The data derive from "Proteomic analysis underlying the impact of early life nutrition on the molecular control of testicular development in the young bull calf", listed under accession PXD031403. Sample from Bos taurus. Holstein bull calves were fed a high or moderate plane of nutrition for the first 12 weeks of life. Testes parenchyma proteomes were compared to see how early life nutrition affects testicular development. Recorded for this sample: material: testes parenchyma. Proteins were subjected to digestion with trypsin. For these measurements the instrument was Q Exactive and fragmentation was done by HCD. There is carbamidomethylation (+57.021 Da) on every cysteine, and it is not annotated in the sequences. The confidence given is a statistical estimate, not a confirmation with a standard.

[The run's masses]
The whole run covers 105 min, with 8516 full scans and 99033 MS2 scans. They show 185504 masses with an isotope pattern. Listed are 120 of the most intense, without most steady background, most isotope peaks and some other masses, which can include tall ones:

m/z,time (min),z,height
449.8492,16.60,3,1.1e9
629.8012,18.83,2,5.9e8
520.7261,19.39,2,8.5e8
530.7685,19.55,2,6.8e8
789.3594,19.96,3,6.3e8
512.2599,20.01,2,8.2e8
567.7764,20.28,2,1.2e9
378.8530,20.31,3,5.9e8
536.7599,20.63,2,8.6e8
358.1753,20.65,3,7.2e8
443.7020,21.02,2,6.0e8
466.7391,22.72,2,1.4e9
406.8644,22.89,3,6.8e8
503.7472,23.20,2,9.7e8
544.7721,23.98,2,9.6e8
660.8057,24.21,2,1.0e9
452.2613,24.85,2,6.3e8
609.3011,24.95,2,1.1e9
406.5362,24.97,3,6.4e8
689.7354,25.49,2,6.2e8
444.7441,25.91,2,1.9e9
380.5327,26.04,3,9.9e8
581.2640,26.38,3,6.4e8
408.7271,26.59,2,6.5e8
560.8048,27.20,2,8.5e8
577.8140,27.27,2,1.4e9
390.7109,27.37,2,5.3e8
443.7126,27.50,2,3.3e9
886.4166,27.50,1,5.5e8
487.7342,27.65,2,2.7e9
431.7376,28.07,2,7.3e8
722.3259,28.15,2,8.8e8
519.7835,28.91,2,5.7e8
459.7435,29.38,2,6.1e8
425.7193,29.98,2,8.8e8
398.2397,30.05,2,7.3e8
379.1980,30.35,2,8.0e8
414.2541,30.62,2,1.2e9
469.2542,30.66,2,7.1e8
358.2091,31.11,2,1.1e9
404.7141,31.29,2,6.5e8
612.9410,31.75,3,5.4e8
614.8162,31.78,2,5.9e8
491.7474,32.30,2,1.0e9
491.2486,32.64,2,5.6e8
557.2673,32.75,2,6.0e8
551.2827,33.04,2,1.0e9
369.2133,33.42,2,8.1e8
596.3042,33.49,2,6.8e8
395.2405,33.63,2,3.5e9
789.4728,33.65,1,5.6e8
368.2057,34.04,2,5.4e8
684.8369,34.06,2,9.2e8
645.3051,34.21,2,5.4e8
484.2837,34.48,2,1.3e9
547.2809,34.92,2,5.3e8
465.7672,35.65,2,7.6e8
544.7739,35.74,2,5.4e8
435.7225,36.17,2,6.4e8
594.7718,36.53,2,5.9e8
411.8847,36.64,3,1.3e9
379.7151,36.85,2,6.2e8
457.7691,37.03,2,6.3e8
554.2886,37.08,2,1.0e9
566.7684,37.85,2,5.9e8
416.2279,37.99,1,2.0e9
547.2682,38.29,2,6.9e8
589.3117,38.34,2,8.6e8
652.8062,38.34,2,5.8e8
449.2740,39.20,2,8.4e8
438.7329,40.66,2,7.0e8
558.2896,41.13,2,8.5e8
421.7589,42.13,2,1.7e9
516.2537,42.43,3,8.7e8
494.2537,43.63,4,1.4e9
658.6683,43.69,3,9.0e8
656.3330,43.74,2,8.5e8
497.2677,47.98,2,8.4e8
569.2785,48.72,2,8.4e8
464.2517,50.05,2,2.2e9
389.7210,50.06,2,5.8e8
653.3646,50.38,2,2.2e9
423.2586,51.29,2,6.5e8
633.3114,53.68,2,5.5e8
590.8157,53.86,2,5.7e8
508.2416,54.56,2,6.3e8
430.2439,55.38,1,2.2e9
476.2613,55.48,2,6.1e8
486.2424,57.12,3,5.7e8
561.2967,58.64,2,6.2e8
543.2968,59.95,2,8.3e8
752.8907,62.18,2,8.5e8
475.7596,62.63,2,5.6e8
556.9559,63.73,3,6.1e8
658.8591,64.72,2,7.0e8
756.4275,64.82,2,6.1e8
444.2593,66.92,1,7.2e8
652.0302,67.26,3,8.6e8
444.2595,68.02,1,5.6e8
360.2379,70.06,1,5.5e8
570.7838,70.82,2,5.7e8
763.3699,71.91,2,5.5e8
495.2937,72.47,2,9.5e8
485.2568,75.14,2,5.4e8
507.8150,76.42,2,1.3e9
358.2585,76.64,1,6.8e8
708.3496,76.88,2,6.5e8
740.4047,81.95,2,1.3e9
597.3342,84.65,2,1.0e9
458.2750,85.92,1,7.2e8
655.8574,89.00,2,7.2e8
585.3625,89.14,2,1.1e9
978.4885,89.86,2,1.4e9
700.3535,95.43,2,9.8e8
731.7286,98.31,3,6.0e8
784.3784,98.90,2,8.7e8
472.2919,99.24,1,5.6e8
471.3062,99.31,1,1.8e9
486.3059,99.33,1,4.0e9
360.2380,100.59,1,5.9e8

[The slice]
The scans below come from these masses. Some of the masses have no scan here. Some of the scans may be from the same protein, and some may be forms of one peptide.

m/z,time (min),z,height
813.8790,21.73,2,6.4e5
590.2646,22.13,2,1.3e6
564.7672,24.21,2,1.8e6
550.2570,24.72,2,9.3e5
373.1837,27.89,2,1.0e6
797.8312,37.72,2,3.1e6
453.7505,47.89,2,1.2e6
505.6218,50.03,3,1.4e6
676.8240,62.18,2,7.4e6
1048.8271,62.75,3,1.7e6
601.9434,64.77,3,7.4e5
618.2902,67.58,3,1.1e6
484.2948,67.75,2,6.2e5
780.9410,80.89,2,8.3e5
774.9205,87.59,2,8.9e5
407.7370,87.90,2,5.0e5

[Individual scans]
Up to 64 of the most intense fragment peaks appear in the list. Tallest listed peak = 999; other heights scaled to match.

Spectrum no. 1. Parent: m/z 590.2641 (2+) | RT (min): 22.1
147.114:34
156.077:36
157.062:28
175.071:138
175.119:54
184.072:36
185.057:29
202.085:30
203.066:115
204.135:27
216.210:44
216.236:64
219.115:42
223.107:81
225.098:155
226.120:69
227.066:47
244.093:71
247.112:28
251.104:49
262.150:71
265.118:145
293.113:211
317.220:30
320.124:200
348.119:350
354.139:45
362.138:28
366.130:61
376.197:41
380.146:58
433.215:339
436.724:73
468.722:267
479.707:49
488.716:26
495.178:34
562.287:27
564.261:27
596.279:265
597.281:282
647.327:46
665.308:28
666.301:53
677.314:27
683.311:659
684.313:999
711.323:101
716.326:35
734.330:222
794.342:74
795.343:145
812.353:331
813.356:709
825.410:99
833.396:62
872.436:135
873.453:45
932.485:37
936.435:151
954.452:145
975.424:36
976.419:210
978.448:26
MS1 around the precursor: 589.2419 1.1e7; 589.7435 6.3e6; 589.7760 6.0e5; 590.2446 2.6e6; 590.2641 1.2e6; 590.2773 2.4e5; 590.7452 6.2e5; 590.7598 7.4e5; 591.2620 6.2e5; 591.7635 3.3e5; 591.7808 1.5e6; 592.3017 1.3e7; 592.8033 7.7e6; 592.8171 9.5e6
Plausible peptides:
  DQPQFQNM[Oxidation]R [90%]
Protein: UV excision repair protein RAD23 homolog A (RAD23A, A3KMV2)
Peak labels: y(1) 175.119; y(4) 564.261; y(5) 711.323; y(7) 936.435; y(7)^2 468.722; b(2) 244.093; y(5)-CH4SO 647.327; y(7)-CH4SO 872.436; y(7)-CH4SO^2 436.724; b(2)-NH3 227.066
Looks chimeric with: DSYESYGNSR/2 at m/z 589.24, with b(2) 203.066; y(2) 262.150; b(3) 366.130; y(3) 376.197; y(4) 433.215; y(5) 596.279; y(6) 683.311; y(7) 812.353; y(8) 975.424

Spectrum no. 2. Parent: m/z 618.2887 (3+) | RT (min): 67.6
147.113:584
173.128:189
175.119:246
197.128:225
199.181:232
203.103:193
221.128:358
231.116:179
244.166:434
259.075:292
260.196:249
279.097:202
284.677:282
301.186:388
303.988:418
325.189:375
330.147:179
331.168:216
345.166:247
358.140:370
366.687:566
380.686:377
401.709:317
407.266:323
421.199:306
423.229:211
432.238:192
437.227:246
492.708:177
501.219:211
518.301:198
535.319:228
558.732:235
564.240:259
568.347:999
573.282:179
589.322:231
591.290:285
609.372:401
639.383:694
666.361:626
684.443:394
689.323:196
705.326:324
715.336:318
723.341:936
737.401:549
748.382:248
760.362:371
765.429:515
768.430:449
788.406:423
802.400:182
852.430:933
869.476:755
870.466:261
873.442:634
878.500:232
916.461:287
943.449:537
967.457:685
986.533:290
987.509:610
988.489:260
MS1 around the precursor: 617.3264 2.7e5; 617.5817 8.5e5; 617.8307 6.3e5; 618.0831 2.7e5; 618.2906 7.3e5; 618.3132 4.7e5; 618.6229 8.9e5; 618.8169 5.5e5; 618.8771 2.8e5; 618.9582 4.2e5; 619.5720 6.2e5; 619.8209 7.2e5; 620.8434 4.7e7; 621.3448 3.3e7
Plausible peptides:
  PVHSSTNYDDAMQFLK [99%]
Protein: Zinc finger protein 148 (ZNF148, Q3Y4E1)
Peak labels: y(1) 147.113; y(2) 260.196; y(3) 407.266; y(4) 535.319; y(5) 666.361; y(6) 737.401; y(7) 852.430; y(8) 967.457; b(2) 197.128; b(7) 723.341; b(9)^2 501.219; b(10)^2 558.732; y(4)-NH3 518.301; b(6)-H2O 591.290; b(7)-H2O 705.326; b(9)-NH3^2 492.708

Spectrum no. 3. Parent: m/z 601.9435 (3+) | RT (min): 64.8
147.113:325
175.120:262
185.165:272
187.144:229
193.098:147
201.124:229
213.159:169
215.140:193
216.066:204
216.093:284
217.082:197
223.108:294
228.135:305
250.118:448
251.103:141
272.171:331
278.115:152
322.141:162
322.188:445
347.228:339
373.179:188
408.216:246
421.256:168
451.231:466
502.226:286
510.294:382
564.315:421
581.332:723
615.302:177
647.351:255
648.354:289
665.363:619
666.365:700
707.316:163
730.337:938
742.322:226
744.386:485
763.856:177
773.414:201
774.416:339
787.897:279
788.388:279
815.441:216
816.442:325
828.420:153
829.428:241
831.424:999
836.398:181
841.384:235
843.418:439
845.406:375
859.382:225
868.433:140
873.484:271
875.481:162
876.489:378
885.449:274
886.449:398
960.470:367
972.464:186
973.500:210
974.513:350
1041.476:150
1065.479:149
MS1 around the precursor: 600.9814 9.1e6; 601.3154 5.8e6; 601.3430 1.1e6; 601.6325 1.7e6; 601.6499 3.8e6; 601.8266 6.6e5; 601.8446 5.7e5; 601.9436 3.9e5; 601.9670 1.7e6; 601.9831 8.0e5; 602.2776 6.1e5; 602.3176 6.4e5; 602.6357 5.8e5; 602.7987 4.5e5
Plausible peptides:
  NYINAYSHVMSEYGR [90%]
Protein: Syntaxin-18 (STX18, A5PJR7)
Peak labels: y(1) 175.120; y(6) 742.322; y(7) 841.384; y(9) 1065.479; y(12)^2 707.316; y(13)^2 763.856; b(2) 278.115; a(2) 250.118
Looks chimeric with: LVAHPEPATGYTLEFR/3 at m/z 600.98, with b(2) 213.159; y(2) 322.188; b(4) 421.256; y(3) 451.231; y(4) 564.315; b(6) 647.351; y(5) 665.363; b(8) 815.441; y(7) 885.449

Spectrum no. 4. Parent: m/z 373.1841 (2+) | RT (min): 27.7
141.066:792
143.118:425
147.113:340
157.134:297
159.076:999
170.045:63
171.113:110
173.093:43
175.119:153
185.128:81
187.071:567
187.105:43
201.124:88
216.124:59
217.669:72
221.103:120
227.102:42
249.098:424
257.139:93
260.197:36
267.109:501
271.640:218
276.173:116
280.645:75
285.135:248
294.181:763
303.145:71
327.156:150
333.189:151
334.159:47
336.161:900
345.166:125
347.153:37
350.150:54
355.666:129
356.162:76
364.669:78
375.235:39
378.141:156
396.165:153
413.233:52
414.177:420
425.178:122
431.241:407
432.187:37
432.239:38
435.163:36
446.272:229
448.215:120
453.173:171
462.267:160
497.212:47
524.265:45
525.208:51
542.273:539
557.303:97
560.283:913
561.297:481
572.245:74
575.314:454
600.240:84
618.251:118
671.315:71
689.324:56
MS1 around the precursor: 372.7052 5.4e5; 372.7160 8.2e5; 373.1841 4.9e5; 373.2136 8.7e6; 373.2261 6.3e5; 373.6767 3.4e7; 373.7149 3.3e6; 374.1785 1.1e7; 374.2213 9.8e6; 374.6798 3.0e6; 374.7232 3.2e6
Plausible peptides: not identified

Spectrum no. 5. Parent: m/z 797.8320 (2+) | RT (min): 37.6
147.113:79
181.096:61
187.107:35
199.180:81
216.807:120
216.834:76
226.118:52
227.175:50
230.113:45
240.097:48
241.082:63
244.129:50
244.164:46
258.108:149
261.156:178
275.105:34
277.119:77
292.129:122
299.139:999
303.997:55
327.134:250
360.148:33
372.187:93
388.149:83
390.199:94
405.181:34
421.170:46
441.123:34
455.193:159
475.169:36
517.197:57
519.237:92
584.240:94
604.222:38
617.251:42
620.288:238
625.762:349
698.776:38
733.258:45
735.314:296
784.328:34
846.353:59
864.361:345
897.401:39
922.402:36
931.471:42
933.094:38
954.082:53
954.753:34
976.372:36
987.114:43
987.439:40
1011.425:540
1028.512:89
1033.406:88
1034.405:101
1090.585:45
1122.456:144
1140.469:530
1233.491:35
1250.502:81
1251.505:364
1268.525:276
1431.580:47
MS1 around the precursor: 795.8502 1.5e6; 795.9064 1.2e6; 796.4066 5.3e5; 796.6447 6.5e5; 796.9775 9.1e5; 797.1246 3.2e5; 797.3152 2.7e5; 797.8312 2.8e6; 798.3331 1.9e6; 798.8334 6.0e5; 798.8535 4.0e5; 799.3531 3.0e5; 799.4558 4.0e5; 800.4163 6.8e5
Plausible peptides:
  YYQEFEDTEENK [99%]
Protein: ADP-ribosylation factor-like protein 2-binding protein (ARL2BP, Q32PC9)
Peak labels: y(1) 147.113; y(2) 261.156; y(3) 390.199; y(4) 519.237; y(5) 620.288; y(6) 735.314; y(7) 864.361; y(8) 1011.425; y(9) 1140.469; y(10) 1268.525; y(11) 1431.580; b(2) 327.134; b(3) 455.193; b(4) 584.240; y(2)-NH3 244.129; y(3)-H2O 372.187; y(7)-H2O 846.353; y(9)-H2O 1122.456; y(10)-NH3 1251.505; y(10)-H2O^2 625.762; a(2) 299.139; int. QE-CO 230.113; int. QE-H2O 240.097; int. QE 258.108; int. EF 277.119; int. YQ 292.129; int. YQE 421.170; int. EDTE 475.169

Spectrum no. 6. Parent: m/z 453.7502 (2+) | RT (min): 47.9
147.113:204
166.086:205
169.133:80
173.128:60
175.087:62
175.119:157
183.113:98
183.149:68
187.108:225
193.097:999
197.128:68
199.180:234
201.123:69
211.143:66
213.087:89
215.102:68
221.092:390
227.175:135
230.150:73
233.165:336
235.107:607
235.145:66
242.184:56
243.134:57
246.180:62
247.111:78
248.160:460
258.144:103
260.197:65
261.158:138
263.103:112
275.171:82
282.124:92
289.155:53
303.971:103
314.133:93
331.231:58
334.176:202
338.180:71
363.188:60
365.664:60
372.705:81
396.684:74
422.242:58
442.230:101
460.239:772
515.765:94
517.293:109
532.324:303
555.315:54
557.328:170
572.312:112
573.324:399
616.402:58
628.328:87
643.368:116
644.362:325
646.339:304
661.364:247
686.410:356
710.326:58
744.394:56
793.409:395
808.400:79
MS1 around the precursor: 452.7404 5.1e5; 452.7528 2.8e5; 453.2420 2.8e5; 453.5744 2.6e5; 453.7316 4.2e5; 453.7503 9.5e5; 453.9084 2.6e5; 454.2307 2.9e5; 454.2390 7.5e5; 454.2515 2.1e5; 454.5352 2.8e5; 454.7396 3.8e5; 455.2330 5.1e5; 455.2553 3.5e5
Plausible peptides:
  IFEEIQK [55%]
  LFEEQLK [20%]
Different peptides fit this precursor.
Peak labels (best match): y(1) 147.113; y(2) 275.171; y(4) 517.293; y(5) 646.339; y(6) 793.409; b(2) 261.158; y(2)-NH3 258.144; y(5)-H2O 628.328; a(2) 233.165

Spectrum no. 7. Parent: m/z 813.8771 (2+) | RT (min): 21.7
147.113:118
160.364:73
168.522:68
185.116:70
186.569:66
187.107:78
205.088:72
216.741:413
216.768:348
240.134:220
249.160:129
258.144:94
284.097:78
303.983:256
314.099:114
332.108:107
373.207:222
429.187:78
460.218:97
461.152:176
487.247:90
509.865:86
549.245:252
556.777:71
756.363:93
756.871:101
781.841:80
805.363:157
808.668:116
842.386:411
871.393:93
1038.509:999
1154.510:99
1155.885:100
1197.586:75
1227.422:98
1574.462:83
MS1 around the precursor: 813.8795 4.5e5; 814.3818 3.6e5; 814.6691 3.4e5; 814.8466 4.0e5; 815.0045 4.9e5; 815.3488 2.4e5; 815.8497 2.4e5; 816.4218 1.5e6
Plausible peptides:
  DSEEKPVPEENPEK [99%]
Protein: Syntaxin-18 (STX18, A5PJR7)
Peak labels: y(1) 147.113; y(3) 373.207; y(4) 487.247; y(7) 842.386; y(9) 1038.509; y(13)^2 756.363; b(3) 332.108; b(4) 461.152; y(2)-H2O 258.144; b(3)-H2O 314.099; precursor-NH3^2 805.363; y(13)^2+i 756.871

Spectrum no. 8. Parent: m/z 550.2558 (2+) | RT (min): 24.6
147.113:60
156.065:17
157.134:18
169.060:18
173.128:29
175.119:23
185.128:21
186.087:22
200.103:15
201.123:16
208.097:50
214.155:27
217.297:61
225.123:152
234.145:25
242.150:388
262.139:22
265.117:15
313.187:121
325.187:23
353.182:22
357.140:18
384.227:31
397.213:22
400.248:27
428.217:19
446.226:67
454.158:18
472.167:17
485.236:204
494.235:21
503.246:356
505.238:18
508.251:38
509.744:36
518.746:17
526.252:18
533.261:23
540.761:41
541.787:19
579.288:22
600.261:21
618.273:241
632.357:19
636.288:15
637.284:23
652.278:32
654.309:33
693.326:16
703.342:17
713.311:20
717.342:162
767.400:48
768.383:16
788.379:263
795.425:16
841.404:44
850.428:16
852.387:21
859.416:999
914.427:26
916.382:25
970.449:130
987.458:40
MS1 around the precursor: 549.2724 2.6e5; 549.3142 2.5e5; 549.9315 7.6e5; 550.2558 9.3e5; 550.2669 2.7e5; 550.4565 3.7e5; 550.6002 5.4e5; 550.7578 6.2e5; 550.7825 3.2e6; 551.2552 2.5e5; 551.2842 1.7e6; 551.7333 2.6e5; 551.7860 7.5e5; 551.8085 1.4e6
Plausible peptides:
  ANM[Oxidation]LQEYSK [90%]
Protein: Zinc finger protein 148 (ZNF148, Q3Y4E1)
Peak labels: y(1) 147.113; y(2) 234.145; y(3) 397.213; y(4) 526.252; y(5) 654.309; y(6) 767.400; y(7) 914.427; b(2) 186.087; y(5)-NH3 637.284; y(7)-CH4SO 850.428; b(2)-NH3 169.060
Looks chimeric with: LQAAVDGPSDK/2 at m/z 550.78, with b(2) 242.150; y(2) 262.139; b(3) 313.187; b(4) 384.227; y(4) 446.226; y(5) 503.246; y(6) 618.273; y(7) 717.342; y(8) 788.379; y(9) 859.416

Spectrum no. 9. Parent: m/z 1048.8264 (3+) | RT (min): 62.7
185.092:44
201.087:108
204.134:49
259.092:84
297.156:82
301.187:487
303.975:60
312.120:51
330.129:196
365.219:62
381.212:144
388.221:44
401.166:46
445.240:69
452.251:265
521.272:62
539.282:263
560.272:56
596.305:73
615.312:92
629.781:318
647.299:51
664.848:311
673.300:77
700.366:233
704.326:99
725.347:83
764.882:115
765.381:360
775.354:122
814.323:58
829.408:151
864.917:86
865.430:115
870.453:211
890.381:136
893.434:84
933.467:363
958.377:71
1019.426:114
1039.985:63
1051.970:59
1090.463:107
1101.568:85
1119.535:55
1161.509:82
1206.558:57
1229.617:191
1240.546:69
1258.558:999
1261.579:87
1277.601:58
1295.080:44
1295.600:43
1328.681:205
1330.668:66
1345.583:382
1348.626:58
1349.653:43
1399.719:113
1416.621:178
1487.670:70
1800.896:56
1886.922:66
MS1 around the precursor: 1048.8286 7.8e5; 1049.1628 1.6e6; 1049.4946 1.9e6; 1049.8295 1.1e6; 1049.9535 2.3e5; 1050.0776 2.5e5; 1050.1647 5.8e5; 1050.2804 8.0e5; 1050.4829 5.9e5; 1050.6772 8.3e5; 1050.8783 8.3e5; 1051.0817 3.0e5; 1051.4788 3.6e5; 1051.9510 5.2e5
Plausible peptides:
  SPPVASPEPAPAQVAEEAASPAAEDAGSDGSPGK [98%]
Protein: Alpha-adducin (ADD1, A0A3Q1N7L7)
Peak labels: y(2) 204.134; y(3) 301.187; y(4) 388.221; y(5) 445.240; y(6) 560.272; y(7) 647.299; y(8) 704.326; y(9) 775.354; y(10) 890.381; y(11) 1019.426; y(12) 1090.463; y(13) 1161.509; y(14) 1258.558; y(14)^2 629.781; y(15) 1345.583; y(15)^2 673.300; y(16) 1416.621; y(17) 1487.670; b(2) 185.092; b(4) 381.212; b(5) 452.251; b(6) 539.282; b(8) 765.381; b(10) 933.467; b(12) 1101.568; b(13) 1229.617; b(14) 1328.681; b(15) 1399.719; b(20) 1886.922; y(14)-H2O 1240.546; y(28)-NH3^2 1295.080; b(6)-H2O 521.272; int. AE 201.087; int. EE 259.092; int. PAQ 297.156; int. AEE-H2O 312.120; int. AEE 330.129; int. PPVA 365.219; int. AEEA 401.166; int. PAQVAE 596.305

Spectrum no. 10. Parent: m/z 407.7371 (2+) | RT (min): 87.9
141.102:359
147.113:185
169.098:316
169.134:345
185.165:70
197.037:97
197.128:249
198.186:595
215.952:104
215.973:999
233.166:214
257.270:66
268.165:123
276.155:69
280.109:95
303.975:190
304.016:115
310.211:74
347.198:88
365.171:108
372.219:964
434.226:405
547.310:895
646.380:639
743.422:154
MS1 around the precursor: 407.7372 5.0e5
Plausible peptides:
  APVISAEK [99%]
Protein: Tubulin alpha-1D chain (TUBA1D, Q2HJ86) (or a close relative)
Peak labels: y(1) 147.113; y(2) 276.155; y(3) 347.198; y(4) 434.226; y(5) 547.310; y(6) 646.380; y(7) 743.422; y(7)^2 372.219; b(2) 169.098; b(3) 268.165; a(2) 141.102; int. PV-CO 169.134; int. PV 197.128; int. PVI 310.211

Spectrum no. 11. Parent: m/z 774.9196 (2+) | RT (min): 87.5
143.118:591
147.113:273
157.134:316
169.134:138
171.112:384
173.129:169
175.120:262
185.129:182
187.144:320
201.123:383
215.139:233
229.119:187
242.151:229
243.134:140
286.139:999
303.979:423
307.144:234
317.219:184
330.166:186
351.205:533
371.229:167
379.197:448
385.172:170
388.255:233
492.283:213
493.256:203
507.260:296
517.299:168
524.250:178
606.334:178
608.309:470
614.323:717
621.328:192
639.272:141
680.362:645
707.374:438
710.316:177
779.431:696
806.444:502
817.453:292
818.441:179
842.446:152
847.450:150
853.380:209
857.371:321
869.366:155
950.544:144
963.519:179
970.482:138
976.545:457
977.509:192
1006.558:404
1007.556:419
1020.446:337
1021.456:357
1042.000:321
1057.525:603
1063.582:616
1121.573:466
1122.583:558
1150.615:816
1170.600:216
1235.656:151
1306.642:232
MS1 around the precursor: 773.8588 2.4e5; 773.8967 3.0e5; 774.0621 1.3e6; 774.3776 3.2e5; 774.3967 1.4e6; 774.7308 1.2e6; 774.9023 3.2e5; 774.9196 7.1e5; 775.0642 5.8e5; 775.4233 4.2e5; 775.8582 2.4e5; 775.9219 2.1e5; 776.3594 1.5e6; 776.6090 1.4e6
Plausible peptides:
  GLDLSSGLVVTSLCK [99%]
Protein: ADP-ribosylation factor-like protein 2-binding protein (ARL2BP, Q32PC9)
Peak labels: y(1) 147.113; y(2) 307.144; y(4) 507.260; y(5) 608.309; y(6) 707.374; y(7) 806.444; y(9) 976.545; y(10) 1063.582; y(11) 1150.615; b(2) 171.112; b(3) 286.139; a(2) 143.118

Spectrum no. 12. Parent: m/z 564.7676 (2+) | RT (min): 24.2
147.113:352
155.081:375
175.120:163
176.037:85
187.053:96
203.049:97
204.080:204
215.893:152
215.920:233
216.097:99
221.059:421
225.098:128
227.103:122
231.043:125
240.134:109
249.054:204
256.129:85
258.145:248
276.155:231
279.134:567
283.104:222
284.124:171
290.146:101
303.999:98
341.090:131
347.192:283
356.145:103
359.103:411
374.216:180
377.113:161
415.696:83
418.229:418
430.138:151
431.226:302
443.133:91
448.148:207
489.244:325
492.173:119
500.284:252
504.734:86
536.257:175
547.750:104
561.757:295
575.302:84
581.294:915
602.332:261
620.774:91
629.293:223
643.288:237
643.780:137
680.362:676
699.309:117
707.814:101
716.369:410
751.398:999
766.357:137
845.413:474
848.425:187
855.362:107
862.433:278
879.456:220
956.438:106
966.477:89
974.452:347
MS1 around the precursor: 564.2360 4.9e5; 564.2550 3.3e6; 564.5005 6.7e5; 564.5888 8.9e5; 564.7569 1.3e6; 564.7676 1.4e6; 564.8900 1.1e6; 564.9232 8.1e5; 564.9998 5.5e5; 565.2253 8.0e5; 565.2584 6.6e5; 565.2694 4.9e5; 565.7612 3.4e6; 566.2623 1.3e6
Plausible peptides:
  GPEENLDQAR [99%]
Protein: Alpha-adducin (ADD1, A0A3Q1N7L7)
Peak labels: y(1) 175.120; y(3) 374.216; y(4) 489.244; y(5) 602.332; y(6) 716.369; y(7) 845.413; y(8) 974.452; y(9)^2 536.257; b(2) 155.081; b(3) 284.124; y(8)-H2O 956.438; a(3) 256.129; int. PEE 356.145

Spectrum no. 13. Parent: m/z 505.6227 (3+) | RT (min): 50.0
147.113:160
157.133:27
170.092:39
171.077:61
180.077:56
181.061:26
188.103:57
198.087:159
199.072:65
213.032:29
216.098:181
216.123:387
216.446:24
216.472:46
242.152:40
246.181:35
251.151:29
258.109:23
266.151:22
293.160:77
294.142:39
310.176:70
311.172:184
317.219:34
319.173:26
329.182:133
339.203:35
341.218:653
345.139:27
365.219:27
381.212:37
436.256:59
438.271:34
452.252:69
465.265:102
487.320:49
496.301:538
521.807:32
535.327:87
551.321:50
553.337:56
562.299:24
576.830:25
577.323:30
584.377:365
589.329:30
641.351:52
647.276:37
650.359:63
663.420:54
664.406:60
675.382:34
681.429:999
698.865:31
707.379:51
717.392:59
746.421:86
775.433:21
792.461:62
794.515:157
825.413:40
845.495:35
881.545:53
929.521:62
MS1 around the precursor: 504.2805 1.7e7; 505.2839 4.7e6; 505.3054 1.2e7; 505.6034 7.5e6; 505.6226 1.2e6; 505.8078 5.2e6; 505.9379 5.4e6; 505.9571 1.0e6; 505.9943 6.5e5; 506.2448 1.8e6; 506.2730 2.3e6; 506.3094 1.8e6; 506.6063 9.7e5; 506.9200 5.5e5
Plausible peptides:
  IQQLTTLGAAQATAK [50%]
Protein: Prefoldin subunit 5 (PFDN5, Q8HYI9), if the peptide is right
Peak labels: y(1) 147.113; y(6) 589.329; y(8) 717.392; b(2) 242.152
Looks chimeric with: QSLPPGLAVK/2 at m/z 505.31, with b(2) 216.098; y(2) 246.181; y(3) 317.219; b(3) 329.182; y(5) 487.320; y(6) 584.377; y(7) 681.429; y(8) 794.515; y(9) 881.545

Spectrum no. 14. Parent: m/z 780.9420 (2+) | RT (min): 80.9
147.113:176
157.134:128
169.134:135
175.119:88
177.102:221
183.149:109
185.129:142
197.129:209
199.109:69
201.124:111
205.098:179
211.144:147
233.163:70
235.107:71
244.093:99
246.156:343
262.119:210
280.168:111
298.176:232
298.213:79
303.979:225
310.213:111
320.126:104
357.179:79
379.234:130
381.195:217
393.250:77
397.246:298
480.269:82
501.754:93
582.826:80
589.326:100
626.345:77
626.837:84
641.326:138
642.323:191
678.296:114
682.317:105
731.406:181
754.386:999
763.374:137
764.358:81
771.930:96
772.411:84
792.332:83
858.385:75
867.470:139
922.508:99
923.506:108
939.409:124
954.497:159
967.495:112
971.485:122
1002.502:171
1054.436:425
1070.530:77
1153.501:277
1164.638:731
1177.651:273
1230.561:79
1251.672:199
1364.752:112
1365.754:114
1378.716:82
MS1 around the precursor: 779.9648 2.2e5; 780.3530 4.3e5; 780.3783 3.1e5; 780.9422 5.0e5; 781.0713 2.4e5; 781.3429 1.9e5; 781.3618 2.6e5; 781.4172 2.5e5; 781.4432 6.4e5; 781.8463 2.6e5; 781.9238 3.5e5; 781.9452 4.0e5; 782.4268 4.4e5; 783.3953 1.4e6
Plausible peptides:
  VPLSPLSLPAGPADAR [99%]
Protein: CREB-regulated transcription coactivator 2 (CRTC2, Q08E26)
Peak labels: y(1) 175.119; y(2) 246.156; y(8) 754.386; y(9) 867.470; y(10) 954.497; y(12) 1164.638; y(12)^2 582.826; y(13) 1251.672; y(13)^2 626.345; y(14) 1364.752; y(15)^2 731.406; b(2) 197.129; b(3) 310.213; b(4) 397.246; b(4)-H2O 379.234; a(2) 169.134; precursor-H2O^2 771.930; int. PLS-H2O 280.168; int. PLS 298.176; y(14)+i 1365.754

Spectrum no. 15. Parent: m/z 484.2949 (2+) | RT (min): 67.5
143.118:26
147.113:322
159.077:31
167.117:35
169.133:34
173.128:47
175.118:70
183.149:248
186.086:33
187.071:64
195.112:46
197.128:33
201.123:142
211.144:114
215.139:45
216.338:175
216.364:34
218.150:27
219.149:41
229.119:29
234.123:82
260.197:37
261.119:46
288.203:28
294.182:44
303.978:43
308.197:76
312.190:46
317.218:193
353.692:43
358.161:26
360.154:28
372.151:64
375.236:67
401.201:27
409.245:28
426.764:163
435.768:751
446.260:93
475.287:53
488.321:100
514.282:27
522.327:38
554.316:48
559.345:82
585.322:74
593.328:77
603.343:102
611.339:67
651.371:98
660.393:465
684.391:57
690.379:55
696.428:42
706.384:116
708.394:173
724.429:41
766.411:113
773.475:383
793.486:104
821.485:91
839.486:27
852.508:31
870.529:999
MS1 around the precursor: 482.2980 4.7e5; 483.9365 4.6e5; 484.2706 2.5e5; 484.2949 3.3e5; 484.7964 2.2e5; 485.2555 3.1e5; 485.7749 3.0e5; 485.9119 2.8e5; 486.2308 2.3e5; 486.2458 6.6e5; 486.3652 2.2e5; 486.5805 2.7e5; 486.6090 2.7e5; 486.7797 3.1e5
Plausible peptides:
  PPLTLEGIK [99%]
Protein: Acyl carrier protein, mitochondrial (NDUFAB1, P52505)
Peak labels: y(1) 147.113; y(2) 260.197; y(3) 317.218; y(4) 446.260; y(5) 559.345; y(6) 660.393; y(7) 773.475; y(8) 870.529; y(8)^2 435.768; b(2) 195.112; b(3) 308.197; b(4) 409.245; b(5) 522.327; b(6) 651.371; b(7) 708.394; y(8)-H2O^2 426.764; b(7)-H2O 690.379; a(2) 167.117; precursor-H2O^2 475.287; int. EG-CO 159.077; int. PL-CO 183.149; int. EG 187.071; int. LT-H2O 197.128; int. PL 211.144; int. LT 215.139; int. PLT-H2O 294.182; int. PLT 312.190; int. TLEG 401.201; int. PLTLE 554.316; int. PLTLEG 611.339

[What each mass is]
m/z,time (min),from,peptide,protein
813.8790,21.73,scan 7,DSEEKPVPEENPEK,STX18
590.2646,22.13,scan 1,DQPQFQNM[Oxidation]R,RAD23A
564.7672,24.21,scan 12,GPEENLDQAR,ADD1
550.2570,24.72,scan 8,ANM[Oxidation]LQEYSK,ZNF148
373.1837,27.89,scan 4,no label,-
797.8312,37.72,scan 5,YYQEFEDTEENK,ARL2BP
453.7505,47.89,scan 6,IFEEIQK (uncertain),-
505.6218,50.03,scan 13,IQQLTTLGAAQATAK (uncertain),"PFDN5, if the peptide is right"
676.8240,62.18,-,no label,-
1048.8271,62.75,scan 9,SPPVASPEPAPAQVAEEAASPAAEDAGSDGSPGK,ADD1
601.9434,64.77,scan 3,NYINAYSHVMSEYGR,STX18
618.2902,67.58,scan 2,PVHSSTNYDDAMQFLK,ZNF148
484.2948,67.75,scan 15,PPLTLEGIK,NDUFAB1
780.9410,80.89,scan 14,VPLSPLSLPAGPADAR,CRTC2
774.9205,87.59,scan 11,GLDLSSGLVVTSLCK,ARL2BP
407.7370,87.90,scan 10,APVISAEK,TUBA1D (or a close relative)

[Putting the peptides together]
- Scans 2 and 8: 2 peptides of Zinc finger protein 148 (ZNF148, Q3Y4E1). These scans cover residues 457-472 and 599-607 of its 794 residues.
- Scans 3 and 7: 2 peptides of Syntaxin-18 (STX18, A5PJR7). These scans cover residues 73-87 and 193-206 of its 335 residues.
- Scans 5 and 11: 2 peptides of ADP-ribosylation factor-like protein 2-binding protein (ARL2BP, Q32PC9). These scans cover residues 48-59 and 136-150 of its 163 residues.
- Scans 9 and 12: 2 peptides of Alpha-adducin (ADD1, A0A3Q1N7L7). These scans cover residues 616-625 and 712-745 of its 769 residues.